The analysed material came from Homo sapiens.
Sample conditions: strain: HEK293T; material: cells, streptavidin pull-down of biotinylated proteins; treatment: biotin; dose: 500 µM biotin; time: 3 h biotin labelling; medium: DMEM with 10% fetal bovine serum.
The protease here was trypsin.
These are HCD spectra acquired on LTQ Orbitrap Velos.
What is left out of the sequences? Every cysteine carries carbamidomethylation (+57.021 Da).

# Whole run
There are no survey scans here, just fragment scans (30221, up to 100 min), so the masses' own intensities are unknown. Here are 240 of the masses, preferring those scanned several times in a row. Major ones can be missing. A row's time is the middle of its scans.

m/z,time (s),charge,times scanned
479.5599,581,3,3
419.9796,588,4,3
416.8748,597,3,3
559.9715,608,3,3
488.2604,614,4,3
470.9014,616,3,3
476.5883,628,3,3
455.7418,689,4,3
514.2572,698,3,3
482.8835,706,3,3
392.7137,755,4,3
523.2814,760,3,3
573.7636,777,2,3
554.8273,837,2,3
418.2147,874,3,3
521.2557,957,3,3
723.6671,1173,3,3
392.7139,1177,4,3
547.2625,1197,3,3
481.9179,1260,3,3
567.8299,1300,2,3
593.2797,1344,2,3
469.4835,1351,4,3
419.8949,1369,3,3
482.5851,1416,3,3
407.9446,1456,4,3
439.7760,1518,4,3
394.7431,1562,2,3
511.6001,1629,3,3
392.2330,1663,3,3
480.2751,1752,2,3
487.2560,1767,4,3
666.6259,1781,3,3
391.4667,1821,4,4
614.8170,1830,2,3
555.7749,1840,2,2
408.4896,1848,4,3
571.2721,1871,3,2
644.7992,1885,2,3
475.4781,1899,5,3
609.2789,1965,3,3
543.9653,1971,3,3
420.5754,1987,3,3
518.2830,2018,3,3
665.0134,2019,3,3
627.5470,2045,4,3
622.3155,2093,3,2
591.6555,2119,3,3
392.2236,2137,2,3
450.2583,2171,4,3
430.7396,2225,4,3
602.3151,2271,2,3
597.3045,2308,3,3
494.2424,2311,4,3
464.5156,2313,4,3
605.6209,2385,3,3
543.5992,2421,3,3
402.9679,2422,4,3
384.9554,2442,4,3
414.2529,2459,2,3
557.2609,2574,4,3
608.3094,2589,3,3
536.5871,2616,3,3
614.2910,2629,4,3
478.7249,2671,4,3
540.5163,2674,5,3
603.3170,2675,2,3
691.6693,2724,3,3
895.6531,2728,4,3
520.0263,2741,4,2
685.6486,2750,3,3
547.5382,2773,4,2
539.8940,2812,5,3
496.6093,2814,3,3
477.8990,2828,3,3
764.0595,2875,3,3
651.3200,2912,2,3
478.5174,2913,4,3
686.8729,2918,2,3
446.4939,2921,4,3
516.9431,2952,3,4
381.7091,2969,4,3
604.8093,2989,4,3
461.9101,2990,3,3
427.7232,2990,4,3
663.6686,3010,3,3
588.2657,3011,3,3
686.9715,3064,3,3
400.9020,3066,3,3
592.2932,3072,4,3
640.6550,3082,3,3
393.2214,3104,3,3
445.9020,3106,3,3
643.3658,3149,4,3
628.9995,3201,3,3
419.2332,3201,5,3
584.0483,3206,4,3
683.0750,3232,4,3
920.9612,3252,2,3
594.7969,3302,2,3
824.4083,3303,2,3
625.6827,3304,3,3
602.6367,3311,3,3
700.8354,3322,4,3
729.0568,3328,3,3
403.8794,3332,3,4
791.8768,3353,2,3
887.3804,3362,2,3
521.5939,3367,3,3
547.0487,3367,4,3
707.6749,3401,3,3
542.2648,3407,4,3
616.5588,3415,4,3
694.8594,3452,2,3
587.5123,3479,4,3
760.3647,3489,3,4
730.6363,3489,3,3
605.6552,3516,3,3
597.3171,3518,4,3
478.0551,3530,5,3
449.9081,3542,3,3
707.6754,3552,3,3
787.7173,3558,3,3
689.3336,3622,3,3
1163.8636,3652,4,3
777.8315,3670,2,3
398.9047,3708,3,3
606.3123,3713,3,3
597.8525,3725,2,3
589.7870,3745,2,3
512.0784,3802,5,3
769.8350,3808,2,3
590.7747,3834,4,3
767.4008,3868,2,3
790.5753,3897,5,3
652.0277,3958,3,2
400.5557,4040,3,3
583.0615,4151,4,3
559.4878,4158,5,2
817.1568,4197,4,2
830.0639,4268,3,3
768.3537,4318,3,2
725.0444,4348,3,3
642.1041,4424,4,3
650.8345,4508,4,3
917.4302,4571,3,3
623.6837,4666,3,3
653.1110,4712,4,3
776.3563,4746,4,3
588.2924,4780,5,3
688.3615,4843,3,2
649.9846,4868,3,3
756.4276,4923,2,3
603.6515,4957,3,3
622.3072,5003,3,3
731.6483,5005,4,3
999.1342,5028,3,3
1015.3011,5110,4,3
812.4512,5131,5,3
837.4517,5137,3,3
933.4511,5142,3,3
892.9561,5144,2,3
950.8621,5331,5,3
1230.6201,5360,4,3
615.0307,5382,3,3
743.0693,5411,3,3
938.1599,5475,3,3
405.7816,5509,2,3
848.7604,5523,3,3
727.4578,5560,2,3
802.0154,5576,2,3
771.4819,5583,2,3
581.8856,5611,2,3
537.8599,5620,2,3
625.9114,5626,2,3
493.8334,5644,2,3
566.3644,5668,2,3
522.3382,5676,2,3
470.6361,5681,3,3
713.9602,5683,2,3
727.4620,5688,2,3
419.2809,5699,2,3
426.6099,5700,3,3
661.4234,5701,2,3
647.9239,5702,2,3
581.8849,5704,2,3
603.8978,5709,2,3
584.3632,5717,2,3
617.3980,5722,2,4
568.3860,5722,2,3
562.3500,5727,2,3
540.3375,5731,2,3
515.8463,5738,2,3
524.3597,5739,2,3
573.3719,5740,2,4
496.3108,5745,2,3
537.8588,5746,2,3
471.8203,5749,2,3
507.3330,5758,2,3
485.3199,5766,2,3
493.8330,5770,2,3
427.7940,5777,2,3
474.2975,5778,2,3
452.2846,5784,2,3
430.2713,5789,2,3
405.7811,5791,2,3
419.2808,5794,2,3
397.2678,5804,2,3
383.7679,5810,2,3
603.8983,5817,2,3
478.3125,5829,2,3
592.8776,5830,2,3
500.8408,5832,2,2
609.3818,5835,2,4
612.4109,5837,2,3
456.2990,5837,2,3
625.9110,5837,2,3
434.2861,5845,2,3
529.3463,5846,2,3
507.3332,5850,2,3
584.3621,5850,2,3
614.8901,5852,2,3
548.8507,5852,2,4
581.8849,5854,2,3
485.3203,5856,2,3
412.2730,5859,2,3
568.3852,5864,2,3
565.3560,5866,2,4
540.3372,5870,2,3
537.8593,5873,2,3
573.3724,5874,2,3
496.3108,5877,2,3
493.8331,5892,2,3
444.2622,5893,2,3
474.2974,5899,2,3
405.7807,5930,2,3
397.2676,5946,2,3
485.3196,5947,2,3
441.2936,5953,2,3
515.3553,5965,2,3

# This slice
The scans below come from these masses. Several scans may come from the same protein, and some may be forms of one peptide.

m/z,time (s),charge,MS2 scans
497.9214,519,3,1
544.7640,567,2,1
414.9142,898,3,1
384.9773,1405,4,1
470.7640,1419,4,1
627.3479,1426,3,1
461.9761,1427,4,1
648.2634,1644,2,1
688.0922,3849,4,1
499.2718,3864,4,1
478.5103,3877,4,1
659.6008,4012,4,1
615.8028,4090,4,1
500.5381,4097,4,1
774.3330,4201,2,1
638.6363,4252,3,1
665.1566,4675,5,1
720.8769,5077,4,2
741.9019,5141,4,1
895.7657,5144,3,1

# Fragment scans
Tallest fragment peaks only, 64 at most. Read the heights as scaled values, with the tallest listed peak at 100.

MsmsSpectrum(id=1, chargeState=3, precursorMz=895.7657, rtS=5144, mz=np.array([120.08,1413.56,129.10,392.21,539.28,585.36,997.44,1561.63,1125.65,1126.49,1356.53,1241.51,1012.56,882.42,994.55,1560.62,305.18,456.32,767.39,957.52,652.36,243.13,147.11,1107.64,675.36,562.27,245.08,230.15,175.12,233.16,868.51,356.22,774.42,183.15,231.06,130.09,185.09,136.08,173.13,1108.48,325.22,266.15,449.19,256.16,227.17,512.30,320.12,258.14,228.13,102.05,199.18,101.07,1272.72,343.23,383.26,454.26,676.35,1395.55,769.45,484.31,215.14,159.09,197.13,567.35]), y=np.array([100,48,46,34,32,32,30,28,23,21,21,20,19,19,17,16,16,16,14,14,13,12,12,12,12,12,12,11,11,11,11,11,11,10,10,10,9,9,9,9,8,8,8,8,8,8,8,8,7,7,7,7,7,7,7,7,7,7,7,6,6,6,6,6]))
ID: TKLLEPSVGSLFGDDEDDDLFSSAK (near certain)
Explained peaks: 102.05 = imm. E, 120.08 = imm. F, 129.10 = y1-H2O, 130.09 = y1-NH3, 147.11 = y1, 185.09 = int. PS, 199.18 = int. LL-CO, 215.14 = int. LE-CO, 227.17 = int. LL, 230.15 = b2, 231.06 = int. DD, 243.13 = int. LE, 245.08 = int. DE, 258.14 = int. GSL, 305.18 = y3, 320.12 = int. FGD, 325.22 = b3-H2O, 343.23 = b3, 356.22 = int. LLE, 392.21 = y4, 454.26 = b9-H2O++, 456.32 = b4, 484.31 = int. KLLE, 539.28 = y5, 567.35 = b5-H2O, 585.36 = b5, 652.36 = y6, 767.39 = y7, 769.45 = b7, 868.51 = b8, 882.42 = y8, 994.55 = b10-H2O, 997.44 = y9, 1012.56 = b10, 1107.64 = b11-H2O, 1108.48 = y10-H2O, 1125.65 = b11, 1126.49 = y10, 1241.51 = y11, 1272.72 = b12, 1356.53 = y12, 1395.55 = y13-H2O, 1413.56 = y13, 1560.62 = y14, 1561.63 = y14 iso1

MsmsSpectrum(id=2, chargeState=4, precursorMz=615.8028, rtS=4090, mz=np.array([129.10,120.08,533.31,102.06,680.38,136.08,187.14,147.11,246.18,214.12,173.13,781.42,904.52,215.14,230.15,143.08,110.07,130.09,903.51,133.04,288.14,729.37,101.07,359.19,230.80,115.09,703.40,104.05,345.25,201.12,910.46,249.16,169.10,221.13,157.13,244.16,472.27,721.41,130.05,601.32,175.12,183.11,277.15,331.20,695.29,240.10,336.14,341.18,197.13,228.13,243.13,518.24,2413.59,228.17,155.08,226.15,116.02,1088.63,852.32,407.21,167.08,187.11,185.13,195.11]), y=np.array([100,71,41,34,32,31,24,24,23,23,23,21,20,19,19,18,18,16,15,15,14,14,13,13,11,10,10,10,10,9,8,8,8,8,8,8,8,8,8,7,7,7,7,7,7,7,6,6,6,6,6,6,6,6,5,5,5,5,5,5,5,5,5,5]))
ID: TKEIEQVYRQDCETFGMVVK (near certain)
Explained peaks: 101.07 = imm. Q, 102.06 = imm. E, 104.05 = imm. M, 120.08 = imm. F, 129.10 = y1-H2O, 130.09 = y1-NH3, 133.04 = imm. C(cam), 136.08 = imm. Y, 147.11 = y1, 173.13 = y3++, 215.14 = int. EI-CO, 228.13 = int. QV, 228.17 = y2-H2O, 230.15 = b2, 243.13 = int. EI, 246.18 = y2, 288.14 = int. GMV, 331.20 = a3, 336.14 = int. FGM, 341.18 = b3-H2O, 345.25 = y3, 359.19 = b3, 472.27 = b4, 533.31 = y5, 601.32 = b5, 680.38 = y6, 729.37 = b6, 781.42 = y7, 910.46 = y8

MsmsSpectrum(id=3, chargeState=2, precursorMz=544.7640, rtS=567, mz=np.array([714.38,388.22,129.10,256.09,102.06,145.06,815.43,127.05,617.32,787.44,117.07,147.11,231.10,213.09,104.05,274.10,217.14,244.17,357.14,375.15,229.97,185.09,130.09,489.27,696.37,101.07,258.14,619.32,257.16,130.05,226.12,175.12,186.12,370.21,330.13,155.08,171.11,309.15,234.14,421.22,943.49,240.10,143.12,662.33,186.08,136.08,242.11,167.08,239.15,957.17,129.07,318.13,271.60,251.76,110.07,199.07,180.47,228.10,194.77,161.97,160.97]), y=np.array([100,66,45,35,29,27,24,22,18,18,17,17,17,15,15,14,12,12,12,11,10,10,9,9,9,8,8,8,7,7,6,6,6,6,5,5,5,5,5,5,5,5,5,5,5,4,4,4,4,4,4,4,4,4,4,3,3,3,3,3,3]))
ID: GSETPGATPGSK (near certain)
Explained peaks: 101.07 = int. GA-CO, 102.06 = imm. E, 117.07 = a2, 127.05 = b2-H2O, 129.07 = int. GA, 129.10 = y1-H2O, 130.09 = y1-NH3, 145.06 = b2, 147.11 = y1, 155.08 = int. PG, 213.09 = int. ET-H2O, 226.12 = int. PGA, 231.10 = int. ET, 234.14 = y2, 242.11 = int. PGS, 256.09 = b3-H2O, 274.10 = b3, 318.13 = int. SET, 357.14 = b4-H2O, 370.21 = y4-H2O, 375.15 = b4, 388.22 = y4, 489.27 = y5, 617.32 = y7, 696.37 = y8-H2O, 714.38 = y8, 815.43 = y9

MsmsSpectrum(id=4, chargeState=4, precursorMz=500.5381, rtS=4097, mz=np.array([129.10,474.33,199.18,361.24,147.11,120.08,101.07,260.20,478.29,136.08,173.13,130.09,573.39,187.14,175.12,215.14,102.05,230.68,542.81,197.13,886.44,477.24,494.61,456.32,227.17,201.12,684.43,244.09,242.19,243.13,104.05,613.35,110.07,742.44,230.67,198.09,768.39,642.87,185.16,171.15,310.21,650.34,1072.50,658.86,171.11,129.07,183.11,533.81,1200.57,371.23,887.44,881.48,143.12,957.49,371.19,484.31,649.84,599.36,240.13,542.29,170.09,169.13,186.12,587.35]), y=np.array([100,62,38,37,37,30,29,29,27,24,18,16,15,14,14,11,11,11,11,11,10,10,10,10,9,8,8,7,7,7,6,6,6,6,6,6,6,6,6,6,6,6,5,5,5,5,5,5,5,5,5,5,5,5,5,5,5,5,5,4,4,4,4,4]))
ID: LLKEEKEELADQVLTLK (near certain)
Explained peaks: 101.07 = imm. Q, 102.05 = imm. E, 129.10 = y1-H2O, 130.09 = y1-NH3, 147.11 = y1, 169.13 = b3-H2O++, 199.18 = a2, 227.17 = b2, 242.19 = y2-H2O, 260.20 = y2, 361.24 = y3, 371.23 = b6++, 456.32 = y4-H2O, 474.33 = y4, 484.31 = b4, 573.39 = y5, 613.35 = b5, 649.84 = b11++, 650.34 = b11++ iso1, 684.43 = y6-NH3

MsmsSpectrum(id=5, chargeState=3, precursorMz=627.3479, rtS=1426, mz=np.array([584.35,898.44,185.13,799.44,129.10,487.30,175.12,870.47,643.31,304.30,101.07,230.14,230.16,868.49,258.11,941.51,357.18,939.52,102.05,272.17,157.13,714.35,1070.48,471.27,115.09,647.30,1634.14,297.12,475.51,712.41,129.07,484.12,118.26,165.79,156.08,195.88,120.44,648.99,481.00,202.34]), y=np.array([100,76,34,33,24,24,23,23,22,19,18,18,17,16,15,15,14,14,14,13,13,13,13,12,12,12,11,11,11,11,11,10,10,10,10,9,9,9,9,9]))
ID: AGELKVVNGAAASQPPSKR (near certain)
Explained peaks: 101.07 = a2, 102.05 = imm. E, 129.07 = b2, 175.12 = y1, 258.11 = b3, 487.30 = y4, 584.35 = y5, 712.41 = y6, 799.44 = y7, 868.49 = b9, 870.47 = y8, 939.52 = b10, 941.51 = y9

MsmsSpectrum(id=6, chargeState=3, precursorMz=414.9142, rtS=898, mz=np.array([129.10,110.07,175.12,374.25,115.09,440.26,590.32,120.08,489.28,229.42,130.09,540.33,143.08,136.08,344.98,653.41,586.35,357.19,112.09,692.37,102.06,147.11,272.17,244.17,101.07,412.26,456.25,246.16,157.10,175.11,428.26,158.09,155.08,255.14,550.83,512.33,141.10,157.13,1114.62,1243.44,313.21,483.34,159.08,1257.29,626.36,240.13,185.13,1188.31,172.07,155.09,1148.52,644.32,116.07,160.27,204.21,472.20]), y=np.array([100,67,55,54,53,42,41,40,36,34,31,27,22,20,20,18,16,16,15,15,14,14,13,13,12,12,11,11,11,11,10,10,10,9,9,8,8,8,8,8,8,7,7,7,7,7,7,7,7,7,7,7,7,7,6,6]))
ID: AALRQITDKAR (near certain)
Explained peaks: 101.07 = imm. Q, 112.09 = imm. R-NH3, 115.09 = a2, 143.08 = b2, 158.09 = y1-NH3, 175.12 = y1, 246.16 = y2, 374.25 = y3, 412.26 = b4, 489.28 = y4, 512.33 = a5, 540.33 = b5, 550.83 = y9++, 586.35 = y10++, 590.32 = y5, 653.41 = b6

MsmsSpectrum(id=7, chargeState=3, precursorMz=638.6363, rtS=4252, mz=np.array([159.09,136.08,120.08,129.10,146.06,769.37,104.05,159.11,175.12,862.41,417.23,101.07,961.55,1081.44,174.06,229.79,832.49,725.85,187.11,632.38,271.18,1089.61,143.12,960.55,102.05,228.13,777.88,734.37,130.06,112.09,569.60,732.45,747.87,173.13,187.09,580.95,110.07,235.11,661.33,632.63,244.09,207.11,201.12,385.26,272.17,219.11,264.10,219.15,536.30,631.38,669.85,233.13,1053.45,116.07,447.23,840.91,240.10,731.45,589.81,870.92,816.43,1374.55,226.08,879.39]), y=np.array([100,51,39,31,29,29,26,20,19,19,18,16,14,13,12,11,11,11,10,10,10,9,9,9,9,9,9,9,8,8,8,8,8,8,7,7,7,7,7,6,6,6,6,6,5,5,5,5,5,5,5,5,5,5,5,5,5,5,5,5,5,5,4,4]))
ID: (+42.01)-MWSEGRYEYERIPR (near certain)
Explained peaks: 102.05 = imm. E, 104.05 = imm. M, 112.09 = imm. R-NH3, 136.08 = imm. Y, 146.06 = a1, 159.09 = imm. W, 174.06 = b1, 175.12 = y1, 271.18 = y4++, 272.17 = y2, 385.26 = y3, 417.23 = y6++, 580.95 = y13+++, 632.63 = prec-H2O+++, 661.33 = y10-NH3++, 669.85 = y10++, 725.85 = y11-NH3++, 734.37 = y11++, 769.37 = y12-NH3++, 777.88 = y12++, 816.43 = y6-NH3, 862.41 = y13-NH3++, 870.92 = y13++, 1053.45 = a8, 1081.44 = b8

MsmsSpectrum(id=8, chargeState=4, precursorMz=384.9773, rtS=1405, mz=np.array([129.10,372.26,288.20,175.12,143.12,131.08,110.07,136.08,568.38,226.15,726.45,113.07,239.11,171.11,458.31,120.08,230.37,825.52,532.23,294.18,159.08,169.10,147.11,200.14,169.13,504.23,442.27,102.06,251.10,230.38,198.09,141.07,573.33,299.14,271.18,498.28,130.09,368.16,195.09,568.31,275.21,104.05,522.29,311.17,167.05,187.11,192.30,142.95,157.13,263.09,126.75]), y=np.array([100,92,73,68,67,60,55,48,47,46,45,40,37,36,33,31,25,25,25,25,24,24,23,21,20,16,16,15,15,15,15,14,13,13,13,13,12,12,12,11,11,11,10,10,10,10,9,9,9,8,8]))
ID: THEIKKQVDGLIR (near certain)
Explained peaks: 102.06 = imm. E, 110.07 = imm. H, 175.12 = y1, 239.11 = b2, 271.18 = y2-NH3, 288.20 = y2, 368.16 = b3, 458.31 = y4, 573.33 = y5

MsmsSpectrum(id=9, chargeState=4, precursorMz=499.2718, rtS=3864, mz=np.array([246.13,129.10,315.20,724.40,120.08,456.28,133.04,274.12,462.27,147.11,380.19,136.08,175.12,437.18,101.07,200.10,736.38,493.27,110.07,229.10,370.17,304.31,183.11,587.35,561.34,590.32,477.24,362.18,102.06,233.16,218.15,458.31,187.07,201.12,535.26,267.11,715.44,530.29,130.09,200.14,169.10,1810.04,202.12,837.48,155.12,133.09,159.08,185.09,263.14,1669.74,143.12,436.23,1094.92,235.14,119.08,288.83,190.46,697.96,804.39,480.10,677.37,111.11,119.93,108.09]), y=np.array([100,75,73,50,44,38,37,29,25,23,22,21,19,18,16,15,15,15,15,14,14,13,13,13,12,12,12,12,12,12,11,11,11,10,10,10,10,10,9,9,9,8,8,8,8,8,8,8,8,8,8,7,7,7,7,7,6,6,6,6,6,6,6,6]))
ID: EHLLQSNIGTGEKELGLR (very likely)
Explained peaks: 101.07 = imm. Q, 102.06 = a1, 110.07 = imm. H, 175.12 = y1, 267.11 = b2, 362.18 = b3-H2O, 380.19 = b3, 458.31 = y4, 493.27 = b4, 530.29 = y10++, 587.35 = y5, 715.44 = y6, 804.39 = b7-H2O
Probably co-isolated: CLYVFPAK (2+), giving 147.11 = y1, 218.15 = y2, 274.12 = b2, 315.20 = y3, 437.18 = b3, 462.27 = y4, 561.34 = y5, 724.40 = y6, 837.48 = y7

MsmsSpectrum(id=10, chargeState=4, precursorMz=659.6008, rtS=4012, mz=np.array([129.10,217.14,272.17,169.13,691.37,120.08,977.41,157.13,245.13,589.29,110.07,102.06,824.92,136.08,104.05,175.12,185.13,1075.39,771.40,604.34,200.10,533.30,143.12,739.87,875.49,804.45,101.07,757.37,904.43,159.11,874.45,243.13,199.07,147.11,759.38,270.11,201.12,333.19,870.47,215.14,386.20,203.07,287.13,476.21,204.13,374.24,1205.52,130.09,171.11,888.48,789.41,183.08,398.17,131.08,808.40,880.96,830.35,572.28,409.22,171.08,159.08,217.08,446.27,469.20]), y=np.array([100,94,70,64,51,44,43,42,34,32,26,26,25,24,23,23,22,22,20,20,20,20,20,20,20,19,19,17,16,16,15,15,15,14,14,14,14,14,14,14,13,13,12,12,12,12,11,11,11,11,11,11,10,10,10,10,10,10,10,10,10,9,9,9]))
ID: IPTYNISVVGLSGTEKEKGQCGIGK (very likely)
Explained peaks: 101.07 = imm. Q, 102.06 = imm. E, 129.10 = y1-H2O, 130.09 = y1-NH3, 136.08 = imm. Y, 147.11 = y1, 159.11 = y3++, 204.13 = y2, 374.24 = y4, 589.29 = b5, 739.87 = y14++, 771.40 = b7-H2O, 789.41 = b7, 824.92 = y16++, 870.47 = b8-H2O, 874.45 = y17++, 888.48 = b8

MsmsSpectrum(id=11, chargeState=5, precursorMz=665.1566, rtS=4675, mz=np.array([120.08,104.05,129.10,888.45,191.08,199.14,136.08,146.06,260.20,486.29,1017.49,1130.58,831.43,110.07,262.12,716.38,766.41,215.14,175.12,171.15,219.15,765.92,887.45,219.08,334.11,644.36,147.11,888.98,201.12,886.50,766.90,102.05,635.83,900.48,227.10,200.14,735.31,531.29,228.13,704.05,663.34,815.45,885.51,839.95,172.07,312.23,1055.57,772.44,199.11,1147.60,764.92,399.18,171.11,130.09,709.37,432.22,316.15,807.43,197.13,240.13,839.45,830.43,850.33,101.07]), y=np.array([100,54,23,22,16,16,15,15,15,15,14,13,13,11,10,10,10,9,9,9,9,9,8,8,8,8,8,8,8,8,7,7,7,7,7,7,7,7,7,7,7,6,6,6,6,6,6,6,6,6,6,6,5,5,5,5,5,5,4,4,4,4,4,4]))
ID: unidentified

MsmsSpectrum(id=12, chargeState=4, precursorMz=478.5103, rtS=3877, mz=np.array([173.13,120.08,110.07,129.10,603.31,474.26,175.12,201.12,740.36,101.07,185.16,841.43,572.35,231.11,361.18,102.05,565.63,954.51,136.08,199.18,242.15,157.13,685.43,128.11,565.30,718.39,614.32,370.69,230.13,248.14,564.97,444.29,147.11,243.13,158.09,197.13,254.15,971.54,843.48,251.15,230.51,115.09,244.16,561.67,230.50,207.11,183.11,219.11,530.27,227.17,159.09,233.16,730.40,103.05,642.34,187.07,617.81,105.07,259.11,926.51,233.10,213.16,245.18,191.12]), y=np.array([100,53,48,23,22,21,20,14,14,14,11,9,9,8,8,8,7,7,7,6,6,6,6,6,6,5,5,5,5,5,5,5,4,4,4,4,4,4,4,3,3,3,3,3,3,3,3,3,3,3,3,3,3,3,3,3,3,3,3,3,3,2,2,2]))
ID: SIQFALRQNLHEIGER (very likely)
Explained peaks: 101.07 = imm. Q, 102.05 = imm. E, 110.07 = imm. H, 120.08 = imm. F, 158.09 = y1-NH3, 173.13 = a2, 175.12 = y1, 183.11 = b2-H2O, 187.07 = int. GE, 191.12 = int. FA-CO, 201.12 = b2, 219.11 = int. FA, 242.15 = int. IQ, 243.13 = int. EI, 251.15 = int. LH, 361.18 = y3, 370.69 = y6++, 474.26 = y4, 603.31 = y5, 617.81 = y10-NH3++, 718.39 = y12++, 740.36 = y6, 926.51 = b8-H2O

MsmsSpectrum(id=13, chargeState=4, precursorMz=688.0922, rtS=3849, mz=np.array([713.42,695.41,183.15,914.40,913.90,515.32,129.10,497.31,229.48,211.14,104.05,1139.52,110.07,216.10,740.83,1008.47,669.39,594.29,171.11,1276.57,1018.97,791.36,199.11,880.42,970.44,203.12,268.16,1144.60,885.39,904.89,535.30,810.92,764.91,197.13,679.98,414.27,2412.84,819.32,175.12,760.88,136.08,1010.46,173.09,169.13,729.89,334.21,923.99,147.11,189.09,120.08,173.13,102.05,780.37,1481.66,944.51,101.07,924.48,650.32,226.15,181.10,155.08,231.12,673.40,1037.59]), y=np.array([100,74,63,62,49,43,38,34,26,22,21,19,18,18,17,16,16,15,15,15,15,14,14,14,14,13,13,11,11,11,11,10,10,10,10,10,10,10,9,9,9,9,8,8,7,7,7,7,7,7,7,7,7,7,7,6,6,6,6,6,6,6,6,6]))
ID: KLTATPTPLGGMTGFHMQTEDRTMK (near certain)
Explained peaks: 101.07 = imm. Q, 102.05 = imm. E, 104.05 = imm. M, 110.07 = imm. H, 120.08 = imm. F, 129.10 = y1-H2O, 147.11 = y1, 155.08 = int. TA-H2O, 171.11 = int. LG, 173.09 = int. TA, 181.10 = y3-H2O++, 183.15 = int. PL-CO, 199.11 = int. TP, 211.14 = int. PL, 268.16 = int. PLG, 414.27 = b4, 497.31 = b5-H2O, 515.32 = b5, 535.30 = y4, 650.32 = y5, 695.41 = b7-H2O, 713.42 = b7, 740.83 = y12++, 791.36 = y13++, 880.42 = y7, 885.39 = y15++, 904.89 = y16-H2O++, 913.90 = y16++, 914.40 = y16++ iso1, 970.44 = y17++, 1008.47 = y8, 1010.46 = y18-NH3++, 1018.97 = y18++, 1037.59 = b11, 1139.52 = y9, 1276.57 = y10

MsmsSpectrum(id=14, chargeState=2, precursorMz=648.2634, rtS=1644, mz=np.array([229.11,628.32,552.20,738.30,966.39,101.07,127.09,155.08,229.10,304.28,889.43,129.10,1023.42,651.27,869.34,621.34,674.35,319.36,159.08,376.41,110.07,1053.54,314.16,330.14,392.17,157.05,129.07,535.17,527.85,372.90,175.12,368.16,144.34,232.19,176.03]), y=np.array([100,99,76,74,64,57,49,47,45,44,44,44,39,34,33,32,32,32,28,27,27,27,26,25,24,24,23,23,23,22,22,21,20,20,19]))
ID: TGNGPMSVCGRC (very likely)
Explained peaks: 159.08 = b2, 330.14 = b4, 392.17 = y3, 535.17 = y4-NH3, 552.20 = y4, 651.27 = y5, 738.30 = y6, 869.34 = y7, 966.39 = y8, 1023.42 = y9

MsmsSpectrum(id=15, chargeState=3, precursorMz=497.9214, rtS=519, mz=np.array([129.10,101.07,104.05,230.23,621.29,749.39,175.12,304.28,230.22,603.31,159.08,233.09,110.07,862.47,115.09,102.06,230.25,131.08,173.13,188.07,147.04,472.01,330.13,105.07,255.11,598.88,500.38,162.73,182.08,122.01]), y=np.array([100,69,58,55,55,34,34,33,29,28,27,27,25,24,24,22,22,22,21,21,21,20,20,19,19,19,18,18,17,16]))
ID: ASQGSQALKSSQGSR (very likely)
Explained peaks: 101.07 = imm. Q, 131.08 = a2, 159.08 = b2, 175.12 = y1, 603.31 = y12++, 621.29 = y6, 749.39 = y7, 862.47 = y8

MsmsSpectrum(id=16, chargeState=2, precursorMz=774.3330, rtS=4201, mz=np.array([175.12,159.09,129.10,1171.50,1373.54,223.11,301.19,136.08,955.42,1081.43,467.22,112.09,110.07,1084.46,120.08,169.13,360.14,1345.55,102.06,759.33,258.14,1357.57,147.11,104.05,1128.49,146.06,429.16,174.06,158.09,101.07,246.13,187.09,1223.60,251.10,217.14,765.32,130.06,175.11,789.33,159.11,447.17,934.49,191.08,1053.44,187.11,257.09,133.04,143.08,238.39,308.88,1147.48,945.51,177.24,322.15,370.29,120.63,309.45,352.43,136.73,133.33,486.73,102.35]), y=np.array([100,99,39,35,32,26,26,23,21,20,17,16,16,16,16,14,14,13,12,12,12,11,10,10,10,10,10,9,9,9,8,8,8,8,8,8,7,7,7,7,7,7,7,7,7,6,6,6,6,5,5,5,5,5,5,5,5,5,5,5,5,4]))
Relative to scan 7, the neutral mass is about 366.24 Da lighter. Shared peaks include that scan's b1, b8 and y1. Shifted by that mass, divided by the ion's charge: that scan's y10++ to 486.73 (y7++ here).
ID: (+42.01)-MWSEGRYEYER (near certain)
Explained peaks: 102.06 = imm. E, 104.05 = imm. M, 112.09 = imm. R-NH3, 136.08 = imm. Y, 146.06 = a1, 158.09 = y1-NH3, 159.09 = imm. W, 174.06 = b1, 175.12 = y1, 360.14 = b2, 429.16 = b3-H2O, 447.17 = b3, 467.22 = y3, 486.73 = y7++, 759.33 = y5, 765.32 = prec-H2O++, 789.33 = b6, 955.42 = y7-NH3, 1053.44 = a8, 1081.43 = b8, 1084.46 = y8-NH3, 1171.50 = y9-NH3, 1345.55 = a10, 1357.57 = y10-NH3, 1373.54 = b10

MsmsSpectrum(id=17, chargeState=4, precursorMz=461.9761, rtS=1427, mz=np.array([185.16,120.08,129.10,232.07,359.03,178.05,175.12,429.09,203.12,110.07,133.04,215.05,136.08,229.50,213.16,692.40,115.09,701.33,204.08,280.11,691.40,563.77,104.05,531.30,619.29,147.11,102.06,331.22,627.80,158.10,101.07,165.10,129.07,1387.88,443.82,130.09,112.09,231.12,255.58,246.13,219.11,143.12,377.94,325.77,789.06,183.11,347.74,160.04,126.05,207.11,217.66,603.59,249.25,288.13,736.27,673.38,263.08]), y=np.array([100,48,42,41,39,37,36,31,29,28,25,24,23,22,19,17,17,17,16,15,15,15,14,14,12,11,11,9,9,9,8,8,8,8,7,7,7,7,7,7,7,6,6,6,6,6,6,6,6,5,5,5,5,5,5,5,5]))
ID: LVACFQGQHGTDAERR (very likely)
Explained peaks: 101.07 = imm. Q, 102.06 = imm. E, 110.07 = imm. H, 112.09 = imm. R-NH3, 120.08 = imm. F, 133.04 = imm. C(cam), 175.12 = y1, 185.16 = a2, 213.16 = b2, 331.22 = y2, 531.30 = y4, 563.77 = y10++, 619.29 = y11-NH3++, 627.80 = y11++, 701.33 = y12++

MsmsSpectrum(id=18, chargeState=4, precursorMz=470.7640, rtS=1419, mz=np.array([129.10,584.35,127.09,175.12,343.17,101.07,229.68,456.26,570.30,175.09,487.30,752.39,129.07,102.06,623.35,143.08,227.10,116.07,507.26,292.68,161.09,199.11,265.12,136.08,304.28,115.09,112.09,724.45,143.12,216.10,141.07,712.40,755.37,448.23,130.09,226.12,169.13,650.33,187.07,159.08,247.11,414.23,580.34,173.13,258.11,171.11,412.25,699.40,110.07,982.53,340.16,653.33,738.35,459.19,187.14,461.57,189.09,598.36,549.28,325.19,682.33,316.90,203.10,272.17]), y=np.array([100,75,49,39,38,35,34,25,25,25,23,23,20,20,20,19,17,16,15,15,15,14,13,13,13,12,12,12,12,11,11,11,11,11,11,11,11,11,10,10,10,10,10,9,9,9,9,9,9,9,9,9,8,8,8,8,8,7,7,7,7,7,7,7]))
Same neutral mass as scan 5, at another charge and at about the same time. Recurring here: scan 5's b2, b3, y1, y4, y5 and y6.
ID: AGELKVVNGAAASQPPSKR (very likely)
Explained peaks: 101.07 = a2, 102.06 = imm. E, 112.09 = imm. R-NH3, 129.07 = b2, 175.12 = y1, 258.11 = b3, 292.68 = y5++, 487.30 = y4, 580.34 = b6-H2O, 584.35 = y5, 598.36 = b6, 712.40 = y6

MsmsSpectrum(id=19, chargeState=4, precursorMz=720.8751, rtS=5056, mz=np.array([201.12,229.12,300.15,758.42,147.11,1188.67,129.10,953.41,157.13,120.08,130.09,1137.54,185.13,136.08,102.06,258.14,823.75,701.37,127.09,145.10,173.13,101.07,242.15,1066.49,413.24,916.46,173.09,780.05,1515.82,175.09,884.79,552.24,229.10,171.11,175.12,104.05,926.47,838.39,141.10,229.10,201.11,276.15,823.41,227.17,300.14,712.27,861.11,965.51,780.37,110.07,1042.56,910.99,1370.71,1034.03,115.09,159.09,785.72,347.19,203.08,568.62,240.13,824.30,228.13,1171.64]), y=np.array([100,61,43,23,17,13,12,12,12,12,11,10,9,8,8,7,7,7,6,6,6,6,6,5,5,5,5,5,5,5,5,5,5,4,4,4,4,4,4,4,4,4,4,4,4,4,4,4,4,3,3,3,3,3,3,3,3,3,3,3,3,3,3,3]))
ID: DLAILQCHGELDPMVPVRFGALTAEK (very likely)
Explained peaks: 101.07 = imm. Q, 102.06 = imm. E, 104.05 = imm. M, 110.07 = imm. H, 120.08 = imm. F, 129.10 = y1-H2O, 130.09 = y1-NH3, 145.10 = int. TA-CO, 147.11 = y1, 157.13 = int. LA-CO, 173.09 = int. TA, 185.13 = int. LA, 201.11 = int. PM-CO, 201.12 = a2, 227.17 = int. IL, 229.10 = int. PM, 229.12 = b2, 242.15 = int. LQ, 258.14 = y2-H2O, 276.15 = y2, 300.15 = b3, 347.19 = y3, 413.24 = b4, 758.42 = y14++, 785.72 = y21+++, 823.41 = y22+++, 823.75 = y22+++ iso1, 838.39 = b15-NH3++, 861.11 = y23+++, 884.79 = y24+++, 965.51 = y18++, 1034.03 = y19++, 1137.54 = b10, 1171.64 = y11-NH3, 1188.67 = y11, 1515.82 = y14

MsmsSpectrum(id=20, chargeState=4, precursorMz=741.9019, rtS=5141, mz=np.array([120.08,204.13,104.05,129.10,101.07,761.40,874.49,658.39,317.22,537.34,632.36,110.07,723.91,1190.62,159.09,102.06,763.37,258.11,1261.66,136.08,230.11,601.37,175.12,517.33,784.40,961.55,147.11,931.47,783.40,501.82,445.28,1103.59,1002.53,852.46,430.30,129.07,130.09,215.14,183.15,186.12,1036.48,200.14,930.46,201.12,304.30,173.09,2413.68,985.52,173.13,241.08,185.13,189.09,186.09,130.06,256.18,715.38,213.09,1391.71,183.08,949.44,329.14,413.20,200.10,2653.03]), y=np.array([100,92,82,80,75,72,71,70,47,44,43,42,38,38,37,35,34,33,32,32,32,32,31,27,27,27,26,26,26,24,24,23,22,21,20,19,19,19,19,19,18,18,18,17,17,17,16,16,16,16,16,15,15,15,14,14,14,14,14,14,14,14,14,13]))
ID: HKKLPLTALAQNMQEASTQLEDSLLGK (near certain)
Explained peaks: 101.07 = imm. Q, 102.06 = imm. E, 104.05 = imm. M, 110.07 = imm. H, 129.10 = y1-H2O, 130.09 = y1-NH3, 147.11 = y1, 173.09 = int. TA, 173.13 = int. SL-CO, 185.13 = int. AL, 186.12 = y2-H2O, 189.09 = int. ST, 200.10 = int. AQ, 201.12 = int. SL, 204.13 = y2, 215.14 = int. LT, 230.11 = int. TQ, 258.11 = int. QE, 317.22 = y3, 329.14 = int. QEA, 430.30 = y4, 445.28 = b8++, 501.82 = b9++, 517.33 = y5, 537.34 = b10++, 601.37 = b11++, 632.36 = y6, 658.39 = b12++, 723.91 = b13++, 761.40 = y7, 852.46 = b15++, 874.49 = y8, 985.52 = y9-NH3, 1103.59 = y10, 1190.62 = y11, 1261.66 = y12

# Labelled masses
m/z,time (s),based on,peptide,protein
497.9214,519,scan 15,ASQGSQALKSSQGSR,C1orf198
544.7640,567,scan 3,GSETPGATPGSK,SF3B1
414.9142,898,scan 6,AALRQITDKAR,SF3B1
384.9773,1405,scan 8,THEIKKQVDGLIR,WASHC2A (or a close relative)
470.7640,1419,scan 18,AGELKVVNGAAASQPPSKR,SF3B1
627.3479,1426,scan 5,AGELKVVNGAAASQPPSKR,SF3B1
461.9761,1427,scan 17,LVACFQGQHGTDAERR,ARHGAP17
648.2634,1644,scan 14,TGNGPMSVCGRC,STAU1
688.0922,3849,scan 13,KLTATPTPLGGMTGFHMQTEDRTMK,SF3B1
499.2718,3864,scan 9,EHLLQSNIGTGEKELGLR,RNF20
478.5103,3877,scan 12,SIQFALRQNLHEIGER,a variant or close relative of PPHLN1
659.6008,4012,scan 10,IPTYNISVVGLSGTEKEKGQCGIGK,ARHGAP35
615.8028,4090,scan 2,TKEIEQVYRQDCETFGMVVK,PPHLN1
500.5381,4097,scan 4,LLKEEKEELADQVLTLK,RNF20
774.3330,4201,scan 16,(+42.01)-MWSEGRYEYER,PPHLN1
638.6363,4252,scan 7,(+42.01)-MWSEGRYEYERIPR,PPHLN1
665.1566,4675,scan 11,unknown,-
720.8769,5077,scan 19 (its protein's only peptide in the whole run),DLAILQCHGELDPMVPVRFGALTAEK,LYPLA2 (rests on one peptide)
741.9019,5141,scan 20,HKKLPLTALAQNMQEASTQLEDSLLGK,ARHGAP17
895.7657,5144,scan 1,TKLLEPSVGSLFGDDEDDDLFSSAK,WASHC2A (or a close relative)

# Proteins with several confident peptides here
- Scans 1 and 8: 2 peptides of WASH complex subunit 2A (WASHC2A, Q641Q2). These scans cover residues 58-70 and 868-892 of its 1341 residues. Each could also come from a close relative.
- Scans 2, 7, 12 and 16: 4 peptides of Periphilin-1 (PPHLN1, Q8NEY8) or of its close relatives.
- Scans 3, 5, 6, 13 and 18: 4 peptides of Splicing factor 3B subunit 1 (SF3B1, O75533). These scans cover residues 178-196, 241-252, 430-454 and 514-524 of its 1304 residues.
- Scans 4 and 9: 2 peptides of E3 ubiquitin-protein ligase BRE1A (RNF20, Q5VTR2). These scans cover residues 776-792 and 809-826 of its 975 residues.
- Scans 17 and 20: 2 peptides of Rho GTPase-activating protein 17 (ARHGAP17, Q68EM7). These scans cover residues 50-92 of its 881 residues.